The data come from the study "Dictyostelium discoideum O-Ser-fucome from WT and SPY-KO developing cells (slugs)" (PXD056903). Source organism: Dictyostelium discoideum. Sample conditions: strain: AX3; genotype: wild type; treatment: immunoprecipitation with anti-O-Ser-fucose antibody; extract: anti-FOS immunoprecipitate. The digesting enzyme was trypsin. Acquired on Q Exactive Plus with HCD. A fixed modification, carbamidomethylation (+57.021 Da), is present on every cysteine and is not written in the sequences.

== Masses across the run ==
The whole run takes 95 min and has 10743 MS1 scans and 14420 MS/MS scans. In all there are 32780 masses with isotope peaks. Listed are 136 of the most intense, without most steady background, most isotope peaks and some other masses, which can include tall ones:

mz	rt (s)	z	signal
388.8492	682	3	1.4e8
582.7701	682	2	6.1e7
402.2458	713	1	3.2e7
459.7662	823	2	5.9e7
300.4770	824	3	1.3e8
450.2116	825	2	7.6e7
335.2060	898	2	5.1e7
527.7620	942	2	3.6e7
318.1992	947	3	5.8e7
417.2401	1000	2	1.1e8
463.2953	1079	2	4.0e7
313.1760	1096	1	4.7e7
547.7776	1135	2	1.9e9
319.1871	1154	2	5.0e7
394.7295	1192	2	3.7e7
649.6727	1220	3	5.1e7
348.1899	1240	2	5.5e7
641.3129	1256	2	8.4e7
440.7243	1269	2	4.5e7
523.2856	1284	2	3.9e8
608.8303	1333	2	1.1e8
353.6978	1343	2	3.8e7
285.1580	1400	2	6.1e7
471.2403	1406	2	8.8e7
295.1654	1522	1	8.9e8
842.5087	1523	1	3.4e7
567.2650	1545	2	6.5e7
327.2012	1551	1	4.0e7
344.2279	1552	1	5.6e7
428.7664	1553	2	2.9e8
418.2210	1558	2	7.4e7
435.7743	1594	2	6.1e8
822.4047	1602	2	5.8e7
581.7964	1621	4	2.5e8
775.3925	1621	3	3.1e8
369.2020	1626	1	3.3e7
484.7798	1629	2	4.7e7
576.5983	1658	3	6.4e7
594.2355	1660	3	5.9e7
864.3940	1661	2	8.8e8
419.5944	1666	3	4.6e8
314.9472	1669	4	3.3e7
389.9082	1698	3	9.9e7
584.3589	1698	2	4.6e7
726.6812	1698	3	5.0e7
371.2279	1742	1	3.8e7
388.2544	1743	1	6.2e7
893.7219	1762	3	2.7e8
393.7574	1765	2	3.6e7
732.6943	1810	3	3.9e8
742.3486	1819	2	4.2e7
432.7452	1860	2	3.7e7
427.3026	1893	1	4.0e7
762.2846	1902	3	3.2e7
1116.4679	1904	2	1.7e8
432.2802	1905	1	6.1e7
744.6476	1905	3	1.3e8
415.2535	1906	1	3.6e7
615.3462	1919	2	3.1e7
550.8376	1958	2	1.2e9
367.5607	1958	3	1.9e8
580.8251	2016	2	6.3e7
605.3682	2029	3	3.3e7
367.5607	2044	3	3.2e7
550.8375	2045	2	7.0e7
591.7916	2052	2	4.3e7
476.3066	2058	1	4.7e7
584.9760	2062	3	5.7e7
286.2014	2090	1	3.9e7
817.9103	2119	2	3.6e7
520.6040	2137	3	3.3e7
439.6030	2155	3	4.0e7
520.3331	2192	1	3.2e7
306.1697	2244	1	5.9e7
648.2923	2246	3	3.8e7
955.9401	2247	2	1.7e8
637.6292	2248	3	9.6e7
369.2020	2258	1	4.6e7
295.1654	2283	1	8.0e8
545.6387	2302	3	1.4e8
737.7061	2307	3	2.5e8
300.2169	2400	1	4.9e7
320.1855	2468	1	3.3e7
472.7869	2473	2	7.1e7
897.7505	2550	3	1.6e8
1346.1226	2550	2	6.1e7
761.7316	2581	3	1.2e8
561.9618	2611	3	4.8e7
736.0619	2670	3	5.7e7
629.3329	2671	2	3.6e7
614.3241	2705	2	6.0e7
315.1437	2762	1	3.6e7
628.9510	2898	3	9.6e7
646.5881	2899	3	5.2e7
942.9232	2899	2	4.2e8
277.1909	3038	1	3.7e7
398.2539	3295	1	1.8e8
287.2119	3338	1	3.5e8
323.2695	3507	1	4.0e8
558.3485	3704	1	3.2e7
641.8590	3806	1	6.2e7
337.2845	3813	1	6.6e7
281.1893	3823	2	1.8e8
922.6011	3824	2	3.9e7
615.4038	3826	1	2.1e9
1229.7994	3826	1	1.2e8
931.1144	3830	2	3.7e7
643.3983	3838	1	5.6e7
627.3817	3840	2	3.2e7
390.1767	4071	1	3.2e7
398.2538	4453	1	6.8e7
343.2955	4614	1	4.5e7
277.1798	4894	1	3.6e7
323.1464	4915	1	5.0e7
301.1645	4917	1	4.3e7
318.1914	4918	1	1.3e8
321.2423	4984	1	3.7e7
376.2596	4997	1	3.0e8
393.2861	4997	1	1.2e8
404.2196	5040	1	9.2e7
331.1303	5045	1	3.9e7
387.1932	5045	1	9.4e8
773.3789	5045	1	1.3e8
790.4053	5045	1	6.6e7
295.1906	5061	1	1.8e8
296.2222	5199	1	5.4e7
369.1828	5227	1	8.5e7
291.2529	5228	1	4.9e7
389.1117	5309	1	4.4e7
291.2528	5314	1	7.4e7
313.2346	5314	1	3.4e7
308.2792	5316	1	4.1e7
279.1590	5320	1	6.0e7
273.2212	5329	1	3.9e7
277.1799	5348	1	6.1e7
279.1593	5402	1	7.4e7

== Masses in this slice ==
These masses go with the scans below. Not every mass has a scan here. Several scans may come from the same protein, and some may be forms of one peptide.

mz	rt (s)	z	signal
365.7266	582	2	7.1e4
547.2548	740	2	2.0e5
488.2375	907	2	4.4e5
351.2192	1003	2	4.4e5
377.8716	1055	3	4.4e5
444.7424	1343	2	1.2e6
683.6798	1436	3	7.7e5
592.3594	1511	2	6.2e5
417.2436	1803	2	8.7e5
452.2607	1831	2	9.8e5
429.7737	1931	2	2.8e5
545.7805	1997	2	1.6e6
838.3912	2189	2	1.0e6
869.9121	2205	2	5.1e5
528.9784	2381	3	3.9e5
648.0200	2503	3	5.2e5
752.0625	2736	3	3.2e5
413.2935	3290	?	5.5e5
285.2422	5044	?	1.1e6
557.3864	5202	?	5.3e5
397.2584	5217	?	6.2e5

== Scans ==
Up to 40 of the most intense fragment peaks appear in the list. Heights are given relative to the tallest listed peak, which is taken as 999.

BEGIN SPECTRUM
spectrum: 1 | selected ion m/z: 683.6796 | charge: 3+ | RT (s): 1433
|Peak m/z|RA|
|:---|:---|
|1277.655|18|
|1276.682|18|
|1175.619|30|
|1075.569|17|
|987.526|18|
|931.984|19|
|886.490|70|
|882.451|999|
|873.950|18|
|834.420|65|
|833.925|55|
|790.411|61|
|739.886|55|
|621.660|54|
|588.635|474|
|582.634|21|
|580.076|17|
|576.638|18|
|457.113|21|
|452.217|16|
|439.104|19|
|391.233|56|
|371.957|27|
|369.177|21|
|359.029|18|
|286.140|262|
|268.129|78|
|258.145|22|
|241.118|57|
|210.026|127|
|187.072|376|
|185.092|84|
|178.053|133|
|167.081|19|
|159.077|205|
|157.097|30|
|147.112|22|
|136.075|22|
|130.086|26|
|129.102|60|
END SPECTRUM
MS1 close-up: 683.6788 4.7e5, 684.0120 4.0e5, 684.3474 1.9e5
Best match: DAVPSTTTTTSTPNRQPFK - 99%
Peaks accounted for:
- 147.112: y1 +K
- 391.233: y3 +PF
- 886.490: y7
- 1175.619: y10 +TST
- 739.886: y13++ +TTT
- 790.411: y14++ +T
- 833.925: y15++ +S
- 882.451: y16++ +P
- 588.635: y16+++
- 931.984: y17++ +V
- 621.660: y17+++
- 187.072: b2 +DA
- 286.140: b3 +V
- 129.102: y1-H2O
- 130.086: y1-NH3
- 268.129: b3-H2O
- 452.217: b5-H2O
- 159.077: a2
- 258.145: a3
- 157.097: internal PS-CO
- 167.081: internal PS-H2O
- 185.092: internal PS
- 834.420: y15++ isotope

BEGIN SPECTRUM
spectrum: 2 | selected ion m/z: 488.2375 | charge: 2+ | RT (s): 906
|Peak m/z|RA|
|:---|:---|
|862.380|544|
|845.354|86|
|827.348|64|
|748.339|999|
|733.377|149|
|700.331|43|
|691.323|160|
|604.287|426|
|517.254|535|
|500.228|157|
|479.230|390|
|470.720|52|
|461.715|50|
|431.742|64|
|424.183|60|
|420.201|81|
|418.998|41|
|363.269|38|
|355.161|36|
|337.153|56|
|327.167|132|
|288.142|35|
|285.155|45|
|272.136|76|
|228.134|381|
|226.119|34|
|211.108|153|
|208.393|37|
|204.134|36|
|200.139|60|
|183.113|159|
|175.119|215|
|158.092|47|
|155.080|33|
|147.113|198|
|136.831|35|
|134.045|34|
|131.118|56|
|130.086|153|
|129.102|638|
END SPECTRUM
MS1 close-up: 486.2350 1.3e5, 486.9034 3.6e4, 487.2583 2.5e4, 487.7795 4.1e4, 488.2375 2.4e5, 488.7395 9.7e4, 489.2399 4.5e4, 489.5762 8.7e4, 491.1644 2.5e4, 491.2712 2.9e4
Best match: INGSSPMNR - 99%
Peaks accounted for:
- 175.119: y1 +R
- 420.201: y3 +MN
- 517.254: y4 +P
- 604.287: y5 +S
- 691.323: y6 +S
- 748.339: y7 +G
- 862.380: y8 +N
- 228.134: b2 +IN
- 285.155: b3 +G
- 158.092: y1-NH3
- 272.136: y2-NH3
- 500.228: y4-NH3
- 845.354: y8-NH3
- 211.108: b2-NH3
- 355.161: b4-NH3
- 200.139: a2
- 479.230: precursor-H2O++

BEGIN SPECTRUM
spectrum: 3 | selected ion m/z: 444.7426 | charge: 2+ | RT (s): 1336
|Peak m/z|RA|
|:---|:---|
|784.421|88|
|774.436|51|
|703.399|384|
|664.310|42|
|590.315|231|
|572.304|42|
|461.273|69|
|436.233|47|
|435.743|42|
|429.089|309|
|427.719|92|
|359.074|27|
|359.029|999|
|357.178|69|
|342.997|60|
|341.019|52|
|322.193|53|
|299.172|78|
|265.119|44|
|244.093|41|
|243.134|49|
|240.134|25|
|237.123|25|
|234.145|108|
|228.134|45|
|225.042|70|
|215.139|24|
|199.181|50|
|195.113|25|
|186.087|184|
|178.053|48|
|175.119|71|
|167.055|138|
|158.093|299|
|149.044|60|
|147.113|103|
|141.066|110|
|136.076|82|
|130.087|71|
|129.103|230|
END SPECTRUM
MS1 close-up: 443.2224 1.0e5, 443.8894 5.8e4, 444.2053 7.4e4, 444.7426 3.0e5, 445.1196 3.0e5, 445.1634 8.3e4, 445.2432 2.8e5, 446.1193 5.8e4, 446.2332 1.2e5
Best match: NALENLSK - 99%
Peaks accounted for:
- 147.113: y1 +K
- 234.145: y2 +S
- 461.273: y4 +NL
- 590.315: y5 +E
- 703.399: y6 +L
- 774.436: y7 +A
- 186.087: b2 +NA
- 299.172: b3 +L
- 129.103: y1-H2O
- 130.087: y1-NH3
- 572.304: y5-H2O
- 158.093: a2
- 435.743: precursor-H2O++
- 436.233: precursor-NH3++
- 357.178: internal LEN

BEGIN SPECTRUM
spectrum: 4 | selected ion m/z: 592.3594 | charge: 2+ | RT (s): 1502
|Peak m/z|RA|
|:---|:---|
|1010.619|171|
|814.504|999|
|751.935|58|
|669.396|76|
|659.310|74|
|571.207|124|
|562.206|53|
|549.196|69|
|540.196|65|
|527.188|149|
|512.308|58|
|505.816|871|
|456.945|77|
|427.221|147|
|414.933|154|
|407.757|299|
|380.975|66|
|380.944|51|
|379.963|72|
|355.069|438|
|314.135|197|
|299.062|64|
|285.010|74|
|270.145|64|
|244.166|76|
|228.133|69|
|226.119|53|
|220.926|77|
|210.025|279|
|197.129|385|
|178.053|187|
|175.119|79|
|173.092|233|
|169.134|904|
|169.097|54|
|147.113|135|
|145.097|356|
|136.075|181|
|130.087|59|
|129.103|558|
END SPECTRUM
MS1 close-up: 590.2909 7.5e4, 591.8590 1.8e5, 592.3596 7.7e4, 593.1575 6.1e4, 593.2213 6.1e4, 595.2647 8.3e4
Best match: TAPVPESILKK picked at isotope +1 - 65%
Peaks accounted for:
- 147.113: y1 +K
- 814.504: y7
- 407.757: y7++
- 1010.619: y9 +PV
- 505.816: y9++
- 173.092: b2 +TA
- 270.145: b3 +P
- 129.103: y1-H2O
- 130.087: y1-NH3
- 145.097: a2
- 314.135: internal PES
- 427.221: internal PESI

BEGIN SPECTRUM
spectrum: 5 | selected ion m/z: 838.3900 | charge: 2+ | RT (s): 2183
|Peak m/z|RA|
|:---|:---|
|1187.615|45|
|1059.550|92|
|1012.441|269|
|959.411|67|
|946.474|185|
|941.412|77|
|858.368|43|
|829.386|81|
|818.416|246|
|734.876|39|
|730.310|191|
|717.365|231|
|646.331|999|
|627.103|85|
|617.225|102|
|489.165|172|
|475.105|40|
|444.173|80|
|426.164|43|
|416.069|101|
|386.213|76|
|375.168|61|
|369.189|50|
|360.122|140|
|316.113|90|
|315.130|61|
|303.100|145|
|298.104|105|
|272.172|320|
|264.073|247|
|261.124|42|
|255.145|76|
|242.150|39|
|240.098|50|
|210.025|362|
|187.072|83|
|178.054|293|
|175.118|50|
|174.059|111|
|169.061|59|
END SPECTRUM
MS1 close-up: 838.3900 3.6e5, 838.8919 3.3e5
Best match: [Acetyl]-MEGEQLQTAPYNPR - 99%
Peaks accounted for:
- 175.118: y1 +R
- 272.172: y2 +P
- 386.213: y3 +N
- 646.331: y5 +PY
- 717.365: y6 +A
- 818.416: y7 +T
- 946.474: y8 +Q
- 1059.550: y9 +L
- 1187.615: y10 +Q
- 174.059: b1 +[Acetyl]-M
- 303.100: b2 +E
- 360.122: b3 +G
- 489.165: b4 +E
- 617.225: b5 +Q
- 730.310: b6 +L
- 858.368: b7 +Q
- 959.411: b8 +T
- 255.145: y2-NH3
- 369.189: y3-NH3
- 941.412: b8-H2O
- 1012.441: b9-H2O
- 829.386: precursor-H2O++
- 169.061: internal EG-H2O
- 187.072: internal EG
- 242.150: internal QL
- 261.124: internal PY
- 298.104: internal EGE-H2O
- 315.130: internal GEQ
- 316.113: internal EGE
- 375.168: internal PYN
- 444.173: internal EGEQ

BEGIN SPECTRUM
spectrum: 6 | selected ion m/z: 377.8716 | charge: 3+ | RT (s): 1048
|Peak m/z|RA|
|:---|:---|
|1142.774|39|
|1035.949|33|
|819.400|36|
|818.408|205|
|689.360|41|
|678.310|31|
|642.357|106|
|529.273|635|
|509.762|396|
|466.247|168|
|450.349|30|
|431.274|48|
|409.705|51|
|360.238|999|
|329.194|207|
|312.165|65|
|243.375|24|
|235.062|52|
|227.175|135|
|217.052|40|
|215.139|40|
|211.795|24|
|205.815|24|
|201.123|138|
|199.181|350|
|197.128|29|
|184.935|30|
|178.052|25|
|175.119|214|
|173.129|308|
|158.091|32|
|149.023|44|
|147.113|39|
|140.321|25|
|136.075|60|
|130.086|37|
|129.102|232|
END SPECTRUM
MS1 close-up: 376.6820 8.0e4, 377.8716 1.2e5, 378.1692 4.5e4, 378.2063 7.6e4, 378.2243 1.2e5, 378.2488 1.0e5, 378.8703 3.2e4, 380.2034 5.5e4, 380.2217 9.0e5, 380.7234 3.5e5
Best match: LSLEEEKQR - 99%
Peaks accounted for:
- 175.119: y1 +R
- 431.274: y3 +KQ
- 689.360: y5 +EE
- 818.408: y6 +E
- 409.705: y6++
- 466.247: y7++ +L
- 509.762: y8++ +S
- 201.123: b2 +LS
- 158.091: y1-NH3
- 173.129: a2

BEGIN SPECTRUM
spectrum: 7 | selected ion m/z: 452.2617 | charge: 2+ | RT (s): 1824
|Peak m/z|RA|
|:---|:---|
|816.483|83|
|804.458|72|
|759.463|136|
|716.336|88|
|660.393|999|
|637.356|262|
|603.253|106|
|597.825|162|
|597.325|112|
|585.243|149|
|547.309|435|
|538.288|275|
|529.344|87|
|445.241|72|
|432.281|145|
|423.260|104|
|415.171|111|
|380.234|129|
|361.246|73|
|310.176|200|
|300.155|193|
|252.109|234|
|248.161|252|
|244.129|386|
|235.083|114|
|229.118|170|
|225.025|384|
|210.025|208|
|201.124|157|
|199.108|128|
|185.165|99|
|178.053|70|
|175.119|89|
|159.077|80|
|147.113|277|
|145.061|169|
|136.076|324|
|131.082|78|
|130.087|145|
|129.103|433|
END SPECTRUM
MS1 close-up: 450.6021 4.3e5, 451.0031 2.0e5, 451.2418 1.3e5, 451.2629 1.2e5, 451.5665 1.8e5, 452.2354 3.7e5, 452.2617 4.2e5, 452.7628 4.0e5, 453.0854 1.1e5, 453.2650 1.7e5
Best match: SGVIDALTK - 99%
Peaks accounted for:
- 147.113: y1 +K
- 248.161: y2 +T
- 361.246: y3 +L
- 432.281: y4 +A
- 547.309: y5 +D
- 660.393: y6 +I
- 759.463: y7 +V
- 380.234: y7++
- 816.483: y8 +G
- 145.061: b2 +SG
- 244.129: b3 +V
- 129.103: y1-H2O
- 130.087: y1-NH3
- 201.124: internal ID-CO
- 229.118: internal ID
- 300.155: internal IDA
Likely also present: NHYSTLVDIYK, 3+, precursor 451.57. Ions: b2 252.109, y2 310.176, b3 415.171, y3 423.260, y4 538.288, b5 603.253, y5 637.356, b6 716.336

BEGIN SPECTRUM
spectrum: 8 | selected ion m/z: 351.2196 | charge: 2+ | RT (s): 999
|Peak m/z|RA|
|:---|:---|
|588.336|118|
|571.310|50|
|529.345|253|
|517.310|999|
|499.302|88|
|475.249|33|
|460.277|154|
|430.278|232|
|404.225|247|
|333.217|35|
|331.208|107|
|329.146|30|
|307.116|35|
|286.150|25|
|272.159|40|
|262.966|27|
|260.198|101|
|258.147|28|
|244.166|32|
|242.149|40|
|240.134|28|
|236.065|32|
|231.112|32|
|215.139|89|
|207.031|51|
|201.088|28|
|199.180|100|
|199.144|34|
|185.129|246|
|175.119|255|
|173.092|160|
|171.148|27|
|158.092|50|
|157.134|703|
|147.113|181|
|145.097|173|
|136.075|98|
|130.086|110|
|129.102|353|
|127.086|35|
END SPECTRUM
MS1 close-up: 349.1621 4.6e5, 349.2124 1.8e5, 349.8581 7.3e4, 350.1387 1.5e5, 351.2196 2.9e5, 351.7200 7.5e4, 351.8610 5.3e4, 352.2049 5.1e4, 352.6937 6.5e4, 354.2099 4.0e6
Best match: TAVVGVR - 90%
Peaks accounted for:
- 175.119: y1 +R
- 331.208: y3 +GV
- 430.278: y4 +V
- 529.345: y5 +V
- 173.092: b2 +TA
- 272.159: b3 +V
- 158.092: y1-NH3
- 145.097: a2
- 244.166: a3

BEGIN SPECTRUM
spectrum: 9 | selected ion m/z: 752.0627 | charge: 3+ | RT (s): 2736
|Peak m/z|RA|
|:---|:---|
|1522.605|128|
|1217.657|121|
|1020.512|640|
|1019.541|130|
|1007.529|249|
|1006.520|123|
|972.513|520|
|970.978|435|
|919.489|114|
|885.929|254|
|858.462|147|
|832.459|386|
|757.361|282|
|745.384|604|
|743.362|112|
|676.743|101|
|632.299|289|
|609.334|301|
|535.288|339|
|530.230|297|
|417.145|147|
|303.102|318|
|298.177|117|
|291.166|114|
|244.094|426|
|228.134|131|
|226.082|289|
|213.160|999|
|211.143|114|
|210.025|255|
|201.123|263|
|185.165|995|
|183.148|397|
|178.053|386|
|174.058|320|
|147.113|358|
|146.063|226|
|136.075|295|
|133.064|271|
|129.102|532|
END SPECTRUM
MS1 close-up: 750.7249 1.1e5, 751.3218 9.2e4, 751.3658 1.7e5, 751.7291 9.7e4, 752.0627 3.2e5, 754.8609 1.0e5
Best match: VLVGLYEESDKPSDALEFIK picked at isotope +2 - 90%
Peaks accounted for:
- 147.113: y1 +K
- 1019.541: y9
- 885.929: y15++
- 970.978: y17++ +GL
- 1020.512: y18++ +V
- 213.160: b2 +VL
- 129.102: y1-H2O
- 972.513: b9-H2O
- 185.165: a2
- 136.075: Y immonium

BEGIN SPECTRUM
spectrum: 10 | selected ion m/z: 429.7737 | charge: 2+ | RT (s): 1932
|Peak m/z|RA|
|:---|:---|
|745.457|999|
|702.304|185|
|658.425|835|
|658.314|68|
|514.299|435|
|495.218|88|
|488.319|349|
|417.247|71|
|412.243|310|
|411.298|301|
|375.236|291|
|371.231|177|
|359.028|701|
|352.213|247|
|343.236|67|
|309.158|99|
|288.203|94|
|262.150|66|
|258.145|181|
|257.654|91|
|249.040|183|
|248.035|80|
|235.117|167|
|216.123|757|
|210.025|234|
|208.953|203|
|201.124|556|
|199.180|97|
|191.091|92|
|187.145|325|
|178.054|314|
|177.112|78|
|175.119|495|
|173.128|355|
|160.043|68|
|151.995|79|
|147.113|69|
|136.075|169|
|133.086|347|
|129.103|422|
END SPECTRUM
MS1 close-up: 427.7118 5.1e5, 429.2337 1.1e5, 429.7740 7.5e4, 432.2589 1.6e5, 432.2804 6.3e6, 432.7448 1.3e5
Best match: ISGLLLSR - 99%
Peaks accounted for:
- 175.119: y1 +R
- 262.150: y2 +S
- 375.236: y3 +L
- 488.319: y4 +L
- 658.425: y6 +GL
- 745.457: y7 +S
- 201.124: b2 +IS
- 258.145: b3 +G
- 371.231: b4 +L
- 173.128: a2
- 343.236: a4

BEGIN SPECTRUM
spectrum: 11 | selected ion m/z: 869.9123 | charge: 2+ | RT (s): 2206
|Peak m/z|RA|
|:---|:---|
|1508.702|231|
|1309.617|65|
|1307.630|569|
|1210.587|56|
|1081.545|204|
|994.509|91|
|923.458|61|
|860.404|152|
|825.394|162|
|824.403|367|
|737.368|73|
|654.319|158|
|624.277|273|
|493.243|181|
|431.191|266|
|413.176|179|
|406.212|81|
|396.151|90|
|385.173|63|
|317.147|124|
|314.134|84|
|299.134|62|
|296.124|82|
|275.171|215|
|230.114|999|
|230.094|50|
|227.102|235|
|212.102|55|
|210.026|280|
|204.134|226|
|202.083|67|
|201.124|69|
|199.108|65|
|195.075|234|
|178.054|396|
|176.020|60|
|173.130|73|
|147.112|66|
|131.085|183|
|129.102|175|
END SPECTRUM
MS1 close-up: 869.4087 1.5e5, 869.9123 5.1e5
Best match: TQSNPESAVSIMSMAGK picked at isotope +1 - 99%
Peaks accounted for:
- 147.112: y1 +K
- 204.134: y2 +G
- 275.171: y3 +A
- 406.212: y4 +M
- 493.243: y5 +S
- 624.277: y6 +M
- 737.368: y7 +I
- 824.403: y8 +S
- 923.458: y9 +V
- 994.509: y10 +A
- 1081.545: y11 +S
- 1210.587: y12 +E
- 1307.630: y13 +P
- 654.319: y13++
- 1508.702: y15 +SN
- 230.114: b2 +TQ
- 317.147: b3 +S
- 431.191: b4 +N
- 129.102: y1-H2O
- 212.102: b2-H2O
- 299.134: b3-H2O
- 413.176: b4-H2O
- 860.404: precursor-H2O++
- 173.130: internal SI-CO
- 199.108: internal PE-CO
- 201.124: internal SI
- 202.083: internal SN
- 227.102: internal PE
- 296.124: internal PES-H2O
- 314.134: internal PES
- 385.173: internal PESA

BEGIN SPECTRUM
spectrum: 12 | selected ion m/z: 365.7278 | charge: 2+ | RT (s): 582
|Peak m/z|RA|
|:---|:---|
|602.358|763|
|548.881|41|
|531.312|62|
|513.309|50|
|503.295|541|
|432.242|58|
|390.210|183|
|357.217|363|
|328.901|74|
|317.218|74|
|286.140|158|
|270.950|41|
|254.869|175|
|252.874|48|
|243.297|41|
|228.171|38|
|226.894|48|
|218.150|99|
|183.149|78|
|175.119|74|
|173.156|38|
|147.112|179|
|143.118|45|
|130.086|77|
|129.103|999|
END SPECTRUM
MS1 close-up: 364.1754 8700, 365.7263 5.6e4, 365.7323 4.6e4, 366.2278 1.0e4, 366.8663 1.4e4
Best match: KAVDVAK - 98%
Peaks accounted for:
- 147.112: y1 +K
- 218.150: y2 +A
- 317.218: y3 +V
- 432.242: y4 +D
- 531.312: y5 +V
- 602.358: y6 +A
- 513.309: b5
- 129.103: y1-H2O
- 130.086: y1-NH3
- 357.217: precursor-NH3++
- 286.140: internal AVD

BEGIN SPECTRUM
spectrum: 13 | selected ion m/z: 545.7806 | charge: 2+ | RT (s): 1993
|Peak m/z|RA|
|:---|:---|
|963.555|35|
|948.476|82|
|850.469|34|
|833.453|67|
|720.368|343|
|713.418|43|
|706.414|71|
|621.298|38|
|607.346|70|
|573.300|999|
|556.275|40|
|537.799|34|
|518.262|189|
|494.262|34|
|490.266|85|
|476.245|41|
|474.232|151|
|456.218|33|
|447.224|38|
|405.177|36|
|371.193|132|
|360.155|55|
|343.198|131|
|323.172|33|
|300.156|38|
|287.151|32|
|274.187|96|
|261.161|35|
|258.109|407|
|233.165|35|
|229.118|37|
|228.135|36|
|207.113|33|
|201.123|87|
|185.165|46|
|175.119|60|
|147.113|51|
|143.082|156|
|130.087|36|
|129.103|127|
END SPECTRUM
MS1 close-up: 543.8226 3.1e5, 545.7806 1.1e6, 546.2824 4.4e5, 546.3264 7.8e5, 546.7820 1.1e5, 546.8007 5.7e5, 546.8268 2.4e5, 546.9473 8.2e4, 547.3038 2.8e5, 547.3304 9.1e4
Best match: AADLFPSDRV - 99%
Peaks accounted for:
- 274.187: y2 +RV
- 476.245: y4 +SD
- 573.300: y5 +P
- 287.151: y5++
- 720.368: y6 +F
- 833.453: y7 +L
- 948.476: y8 +D
- 143.082: b2 +AA
- 258.109: b3 +D
- 371.193: b4 +L
- 518.262: b5 +F
- 556.275: y5-NH3
- 343.198: a4
- 490.266: a5
- 201.123: internal DL-CO
- 229.118: internal DL
- 233.165: internal LF-CO
- 261.161: internal LF
- 300.156: internal ADL
- 447.224: internal ADLF
- 456.218: internal PSDR

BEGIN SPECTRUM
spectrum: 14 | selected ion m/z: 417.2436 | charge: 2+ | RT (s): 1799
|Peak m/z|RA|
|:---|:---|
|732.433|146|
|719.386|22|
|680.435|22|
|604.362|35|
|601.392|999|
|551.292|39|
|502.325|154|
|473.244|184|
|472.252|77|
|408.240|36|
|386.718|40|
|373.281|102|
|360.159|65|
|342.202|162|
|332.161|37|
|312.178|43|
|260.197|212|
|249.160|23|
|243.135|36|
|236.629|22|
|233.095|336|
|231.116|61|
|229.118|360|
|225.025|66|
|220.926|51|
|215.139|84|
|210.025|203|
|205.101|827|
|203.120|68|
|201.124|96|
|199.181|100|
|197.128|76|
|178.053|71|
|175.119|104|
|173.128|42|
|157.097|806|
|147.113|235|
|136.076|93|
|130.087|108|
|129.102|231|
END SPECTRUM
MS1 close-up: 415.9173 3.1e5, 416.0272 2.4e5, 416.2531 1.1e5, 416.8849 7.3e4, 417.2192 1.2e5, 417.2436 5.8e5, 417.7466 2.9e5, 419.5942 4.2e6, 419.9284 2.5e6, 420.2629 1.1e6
Best match: TMVEILK - 99%
Peaks accounted for:
- 147.113: y1 +K
- 260.197: y2 +L
- 373.281: y3 +I
- 502.325: y4 +E
- 601.392: y5 +V
- 732.433: y6 +M
- 233.095: b2 +TM
- 332.161: b3 +V
- 129.102: y1-H2O
- 130.087: y1-NH3
- 205.101: a2
- 408.240: precursor-H2O++
- 201.124: internal VE-CO
- 203.120: internal MV-CO
- 215.139: internal EI-CO
- 229.118: internal VE
- 231.116: internal MV
- 243.135: internal EI
- 342.202: internal VEI
- 360.159: internal MVE
- 473.244: internal MVEI

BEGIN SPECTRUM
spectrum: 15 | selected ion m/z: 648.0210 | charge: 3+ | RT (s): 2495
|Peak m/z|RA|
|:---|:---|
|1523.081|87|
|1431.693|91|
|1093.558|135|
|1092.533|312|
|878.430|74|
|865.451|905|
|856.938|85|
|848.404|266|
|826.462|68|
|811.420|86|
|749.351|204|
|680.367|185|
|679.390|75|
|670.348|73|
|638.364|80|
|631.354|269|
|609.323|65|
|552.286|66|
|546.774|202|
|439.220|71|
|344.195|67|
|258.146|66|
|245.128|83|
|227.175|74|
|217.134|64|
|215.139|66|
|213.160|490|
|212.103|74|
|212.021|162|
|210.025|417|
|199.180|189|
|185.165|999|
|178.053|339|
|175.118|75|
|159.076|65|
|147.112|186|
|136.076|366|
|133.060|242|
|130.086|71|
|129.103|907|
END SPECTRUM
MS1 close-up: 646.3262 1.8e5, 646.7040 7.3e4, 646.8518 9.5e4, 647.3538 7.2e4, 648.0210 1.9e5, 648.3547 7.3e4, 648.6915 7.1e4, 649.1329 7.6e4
Best match: VIGIKPNQPFVFYYEK - 90%
Peaks accounted for:
- 147.112: y1 +K
- 439.220: y3 +YE
- 749.351: y5 +FY
- 1092.533: y8 +PFV
- 546.774: y8++
- 1431.693: y11 +PNQ
- 865.451: y14++ +GIK
- 213.160: b2 +VI
- 129.103: y1-H2O
- 130.086: y1-NH3
- 258.146: y2-H2O
- 856.938: y14-NH3++
- 185.165: a2
- 212.103: internal PN
- 217.134: internal PF-CO
- 245.128: internal PF
- 344.195: internal PFV
- 136.076: Y immonium

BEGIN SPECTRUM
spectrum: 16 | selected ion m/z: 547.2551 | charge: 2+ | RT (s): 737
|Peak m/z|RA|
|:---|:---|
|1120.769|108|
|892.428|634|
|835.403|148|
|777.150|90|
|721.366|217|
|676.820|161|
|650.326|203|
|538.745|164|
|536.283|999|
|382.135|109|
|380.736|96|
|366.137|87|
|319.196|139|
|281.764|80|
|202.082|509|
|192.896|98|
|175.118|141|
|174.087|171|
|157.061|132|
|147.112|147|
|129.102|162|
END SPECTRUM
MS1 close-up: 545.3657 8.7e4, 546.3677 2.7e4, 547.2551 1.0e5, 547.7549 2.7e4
Best match: NSGNANPTYR - 99%
Peaks accounted for:
- 175.118: y1 +R
- 536.283: y4 +PTY
- 650.326: y5 +N
- 721.366: y6 +A
- 835.403: y7 +N
- 892.428: y8 +G
- 202.082: b2 +NS
- 174.087: a2
- 538.745: precursor-NH3++

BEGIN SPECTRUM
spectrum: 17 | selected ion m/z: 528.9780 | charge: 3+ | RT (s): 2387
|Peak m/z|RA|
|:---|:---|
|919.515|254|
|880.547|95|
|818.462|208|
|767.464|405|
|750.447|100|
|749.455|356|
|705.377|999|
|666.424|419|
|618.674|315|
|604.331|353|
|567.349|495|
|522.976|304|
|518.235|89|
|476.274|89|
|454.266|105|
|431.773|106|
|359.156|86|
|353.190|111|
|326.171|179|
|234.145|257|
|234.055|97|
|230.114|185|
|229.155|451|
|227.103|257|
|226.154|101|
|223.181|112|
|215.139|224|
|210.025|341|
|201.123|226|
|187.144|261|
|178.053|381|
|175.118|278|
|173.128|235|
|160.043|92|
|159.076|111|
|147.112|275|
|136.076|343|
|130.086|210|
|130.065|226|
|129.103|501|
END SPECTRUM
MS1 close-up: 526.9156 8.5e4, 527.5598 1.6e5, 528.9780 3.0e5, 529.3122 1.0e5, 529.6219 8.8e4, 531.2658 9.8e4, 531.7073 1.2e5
Best match: KPEVLVTLTQELSK - 99%
Peaks accounted for:
- 147.112: y1 +K
- 234.145: y2 +S
- 476.274: y4 +EL
- 604.331: y5 +Q
- 705.377: y6 +T
- 353.190: y6++
- 818.462: y7 +L
- 919.515: y8 +T
- 226.154: b2 +KP
- 454.266: b4 +EV
- 567.349: b5 +L
- 666.424: b6 +V
- 767.464: b7 +T
- 880.547: b8 +L
- 129.103: y1-H2O
- 130.086: y1-NH3
- 749.455: b7-H2O
- 750.447: b7-NH3
- 431.773: b8-H2O++
- 522.976: precursor-H2O+++
- 173.128: internal VT-CO
- 187.144: internal TL-CO
- 201.123: internal VT
- 215.139: internal TL
- 227.103: internal PE
- 230.114: internal TQ
- 326.171: internal PEV
- 359.156: internal TQE

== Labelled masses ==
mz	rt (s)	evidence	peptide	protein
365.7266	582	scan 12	KAVDVAK	rpl7
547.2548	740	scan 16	NSGNANPTYR	RNA polymerase II degradation factor 1 (Q55BS4)
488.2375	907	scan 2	INGSSPMNR	RNA polymerase II degradation factor 1 (Q55BS4)
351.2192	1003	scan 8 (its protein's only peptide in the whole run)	TAVVGVR	NADH:ubiquinone reductase (non-electrogenic) (Q86AE2) (rests on one peptide)
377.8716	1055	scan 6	LSLEEEKQR	psmD4
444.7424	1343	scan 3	NALENLSK	psmD4
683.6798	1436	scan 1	DAVPSTTTTTSTPNRQPFK	RNA polymerase II degradation factor 1 (Q55BS4)
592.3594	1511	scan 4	TAPVPESILKK picked at isotope +1 (uncertain)	rpl7, if the peptide is right
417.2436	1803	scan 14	TMVEILK	RNA polymerase II degradation factor 1 (Q55BS4)
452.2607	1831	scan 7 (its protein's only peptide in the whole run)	SGVIDALTK	mycbp (rests on one peptide)
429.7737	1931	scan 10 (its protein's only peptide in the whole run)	ISGLLLSR	Molybdenum cofactor sulfurase domain-containing protein (Q54JB6) (rests on one peptide)
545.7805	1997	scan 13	AADLFPSDRV	DDB_G0284693
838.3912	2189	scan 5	[Acetyl]-MEGEQLQTAPYNPR	DDB_G0284693
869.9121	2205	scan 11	TQSNPESAVSIMSMAGK picked at isotope +1	psmD4
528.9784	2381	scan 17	KPEVLVTLTQELSK	psmD4
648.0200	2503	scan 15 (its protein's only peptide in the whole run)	VIGIKPNQPFVFYYEK	Uncharacterized protein (Q54J87) (rests on one peptide)
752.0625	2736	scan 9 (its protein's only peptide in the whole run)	VLVGLYEESDKPSDALEFIK picked at isotope +2	mycbp (rests on one peptide)
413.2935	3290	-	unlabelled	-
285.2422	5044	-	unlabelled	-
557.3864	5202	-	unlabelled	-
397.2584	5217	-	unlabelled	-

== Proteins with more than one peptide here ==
- Scans 1, 2, 14 and 16: 4 peptides of RNA polymerase II degradation factor 1 (DDB_G0270388, Q55BS4). These scans cover residues 167-175, 237-243, 516-534 and 738-747 of its 966 residues.
- Scans 3, 6, 11 and 17: 4 peptides of 26S proteasome non-ATPase regulatory subunit 4 (psmD4, Q553E0). These scans cover residues 41-71, 215-223 and 330-337 of its 349 residues.
- Scans 5 and 13: 2 peptides of Probable cytochrome c oxidase subunit 6B (DDB_G0284693, Q54P95). These scans cover residues 1-14 and 69-78 of its 78 residues.
- Scans 7 and 9: 2 peptides of c-Myc-binding protein homolog (mycbp, Q54I57). These scans cover residues 17-45 of its 90 residues.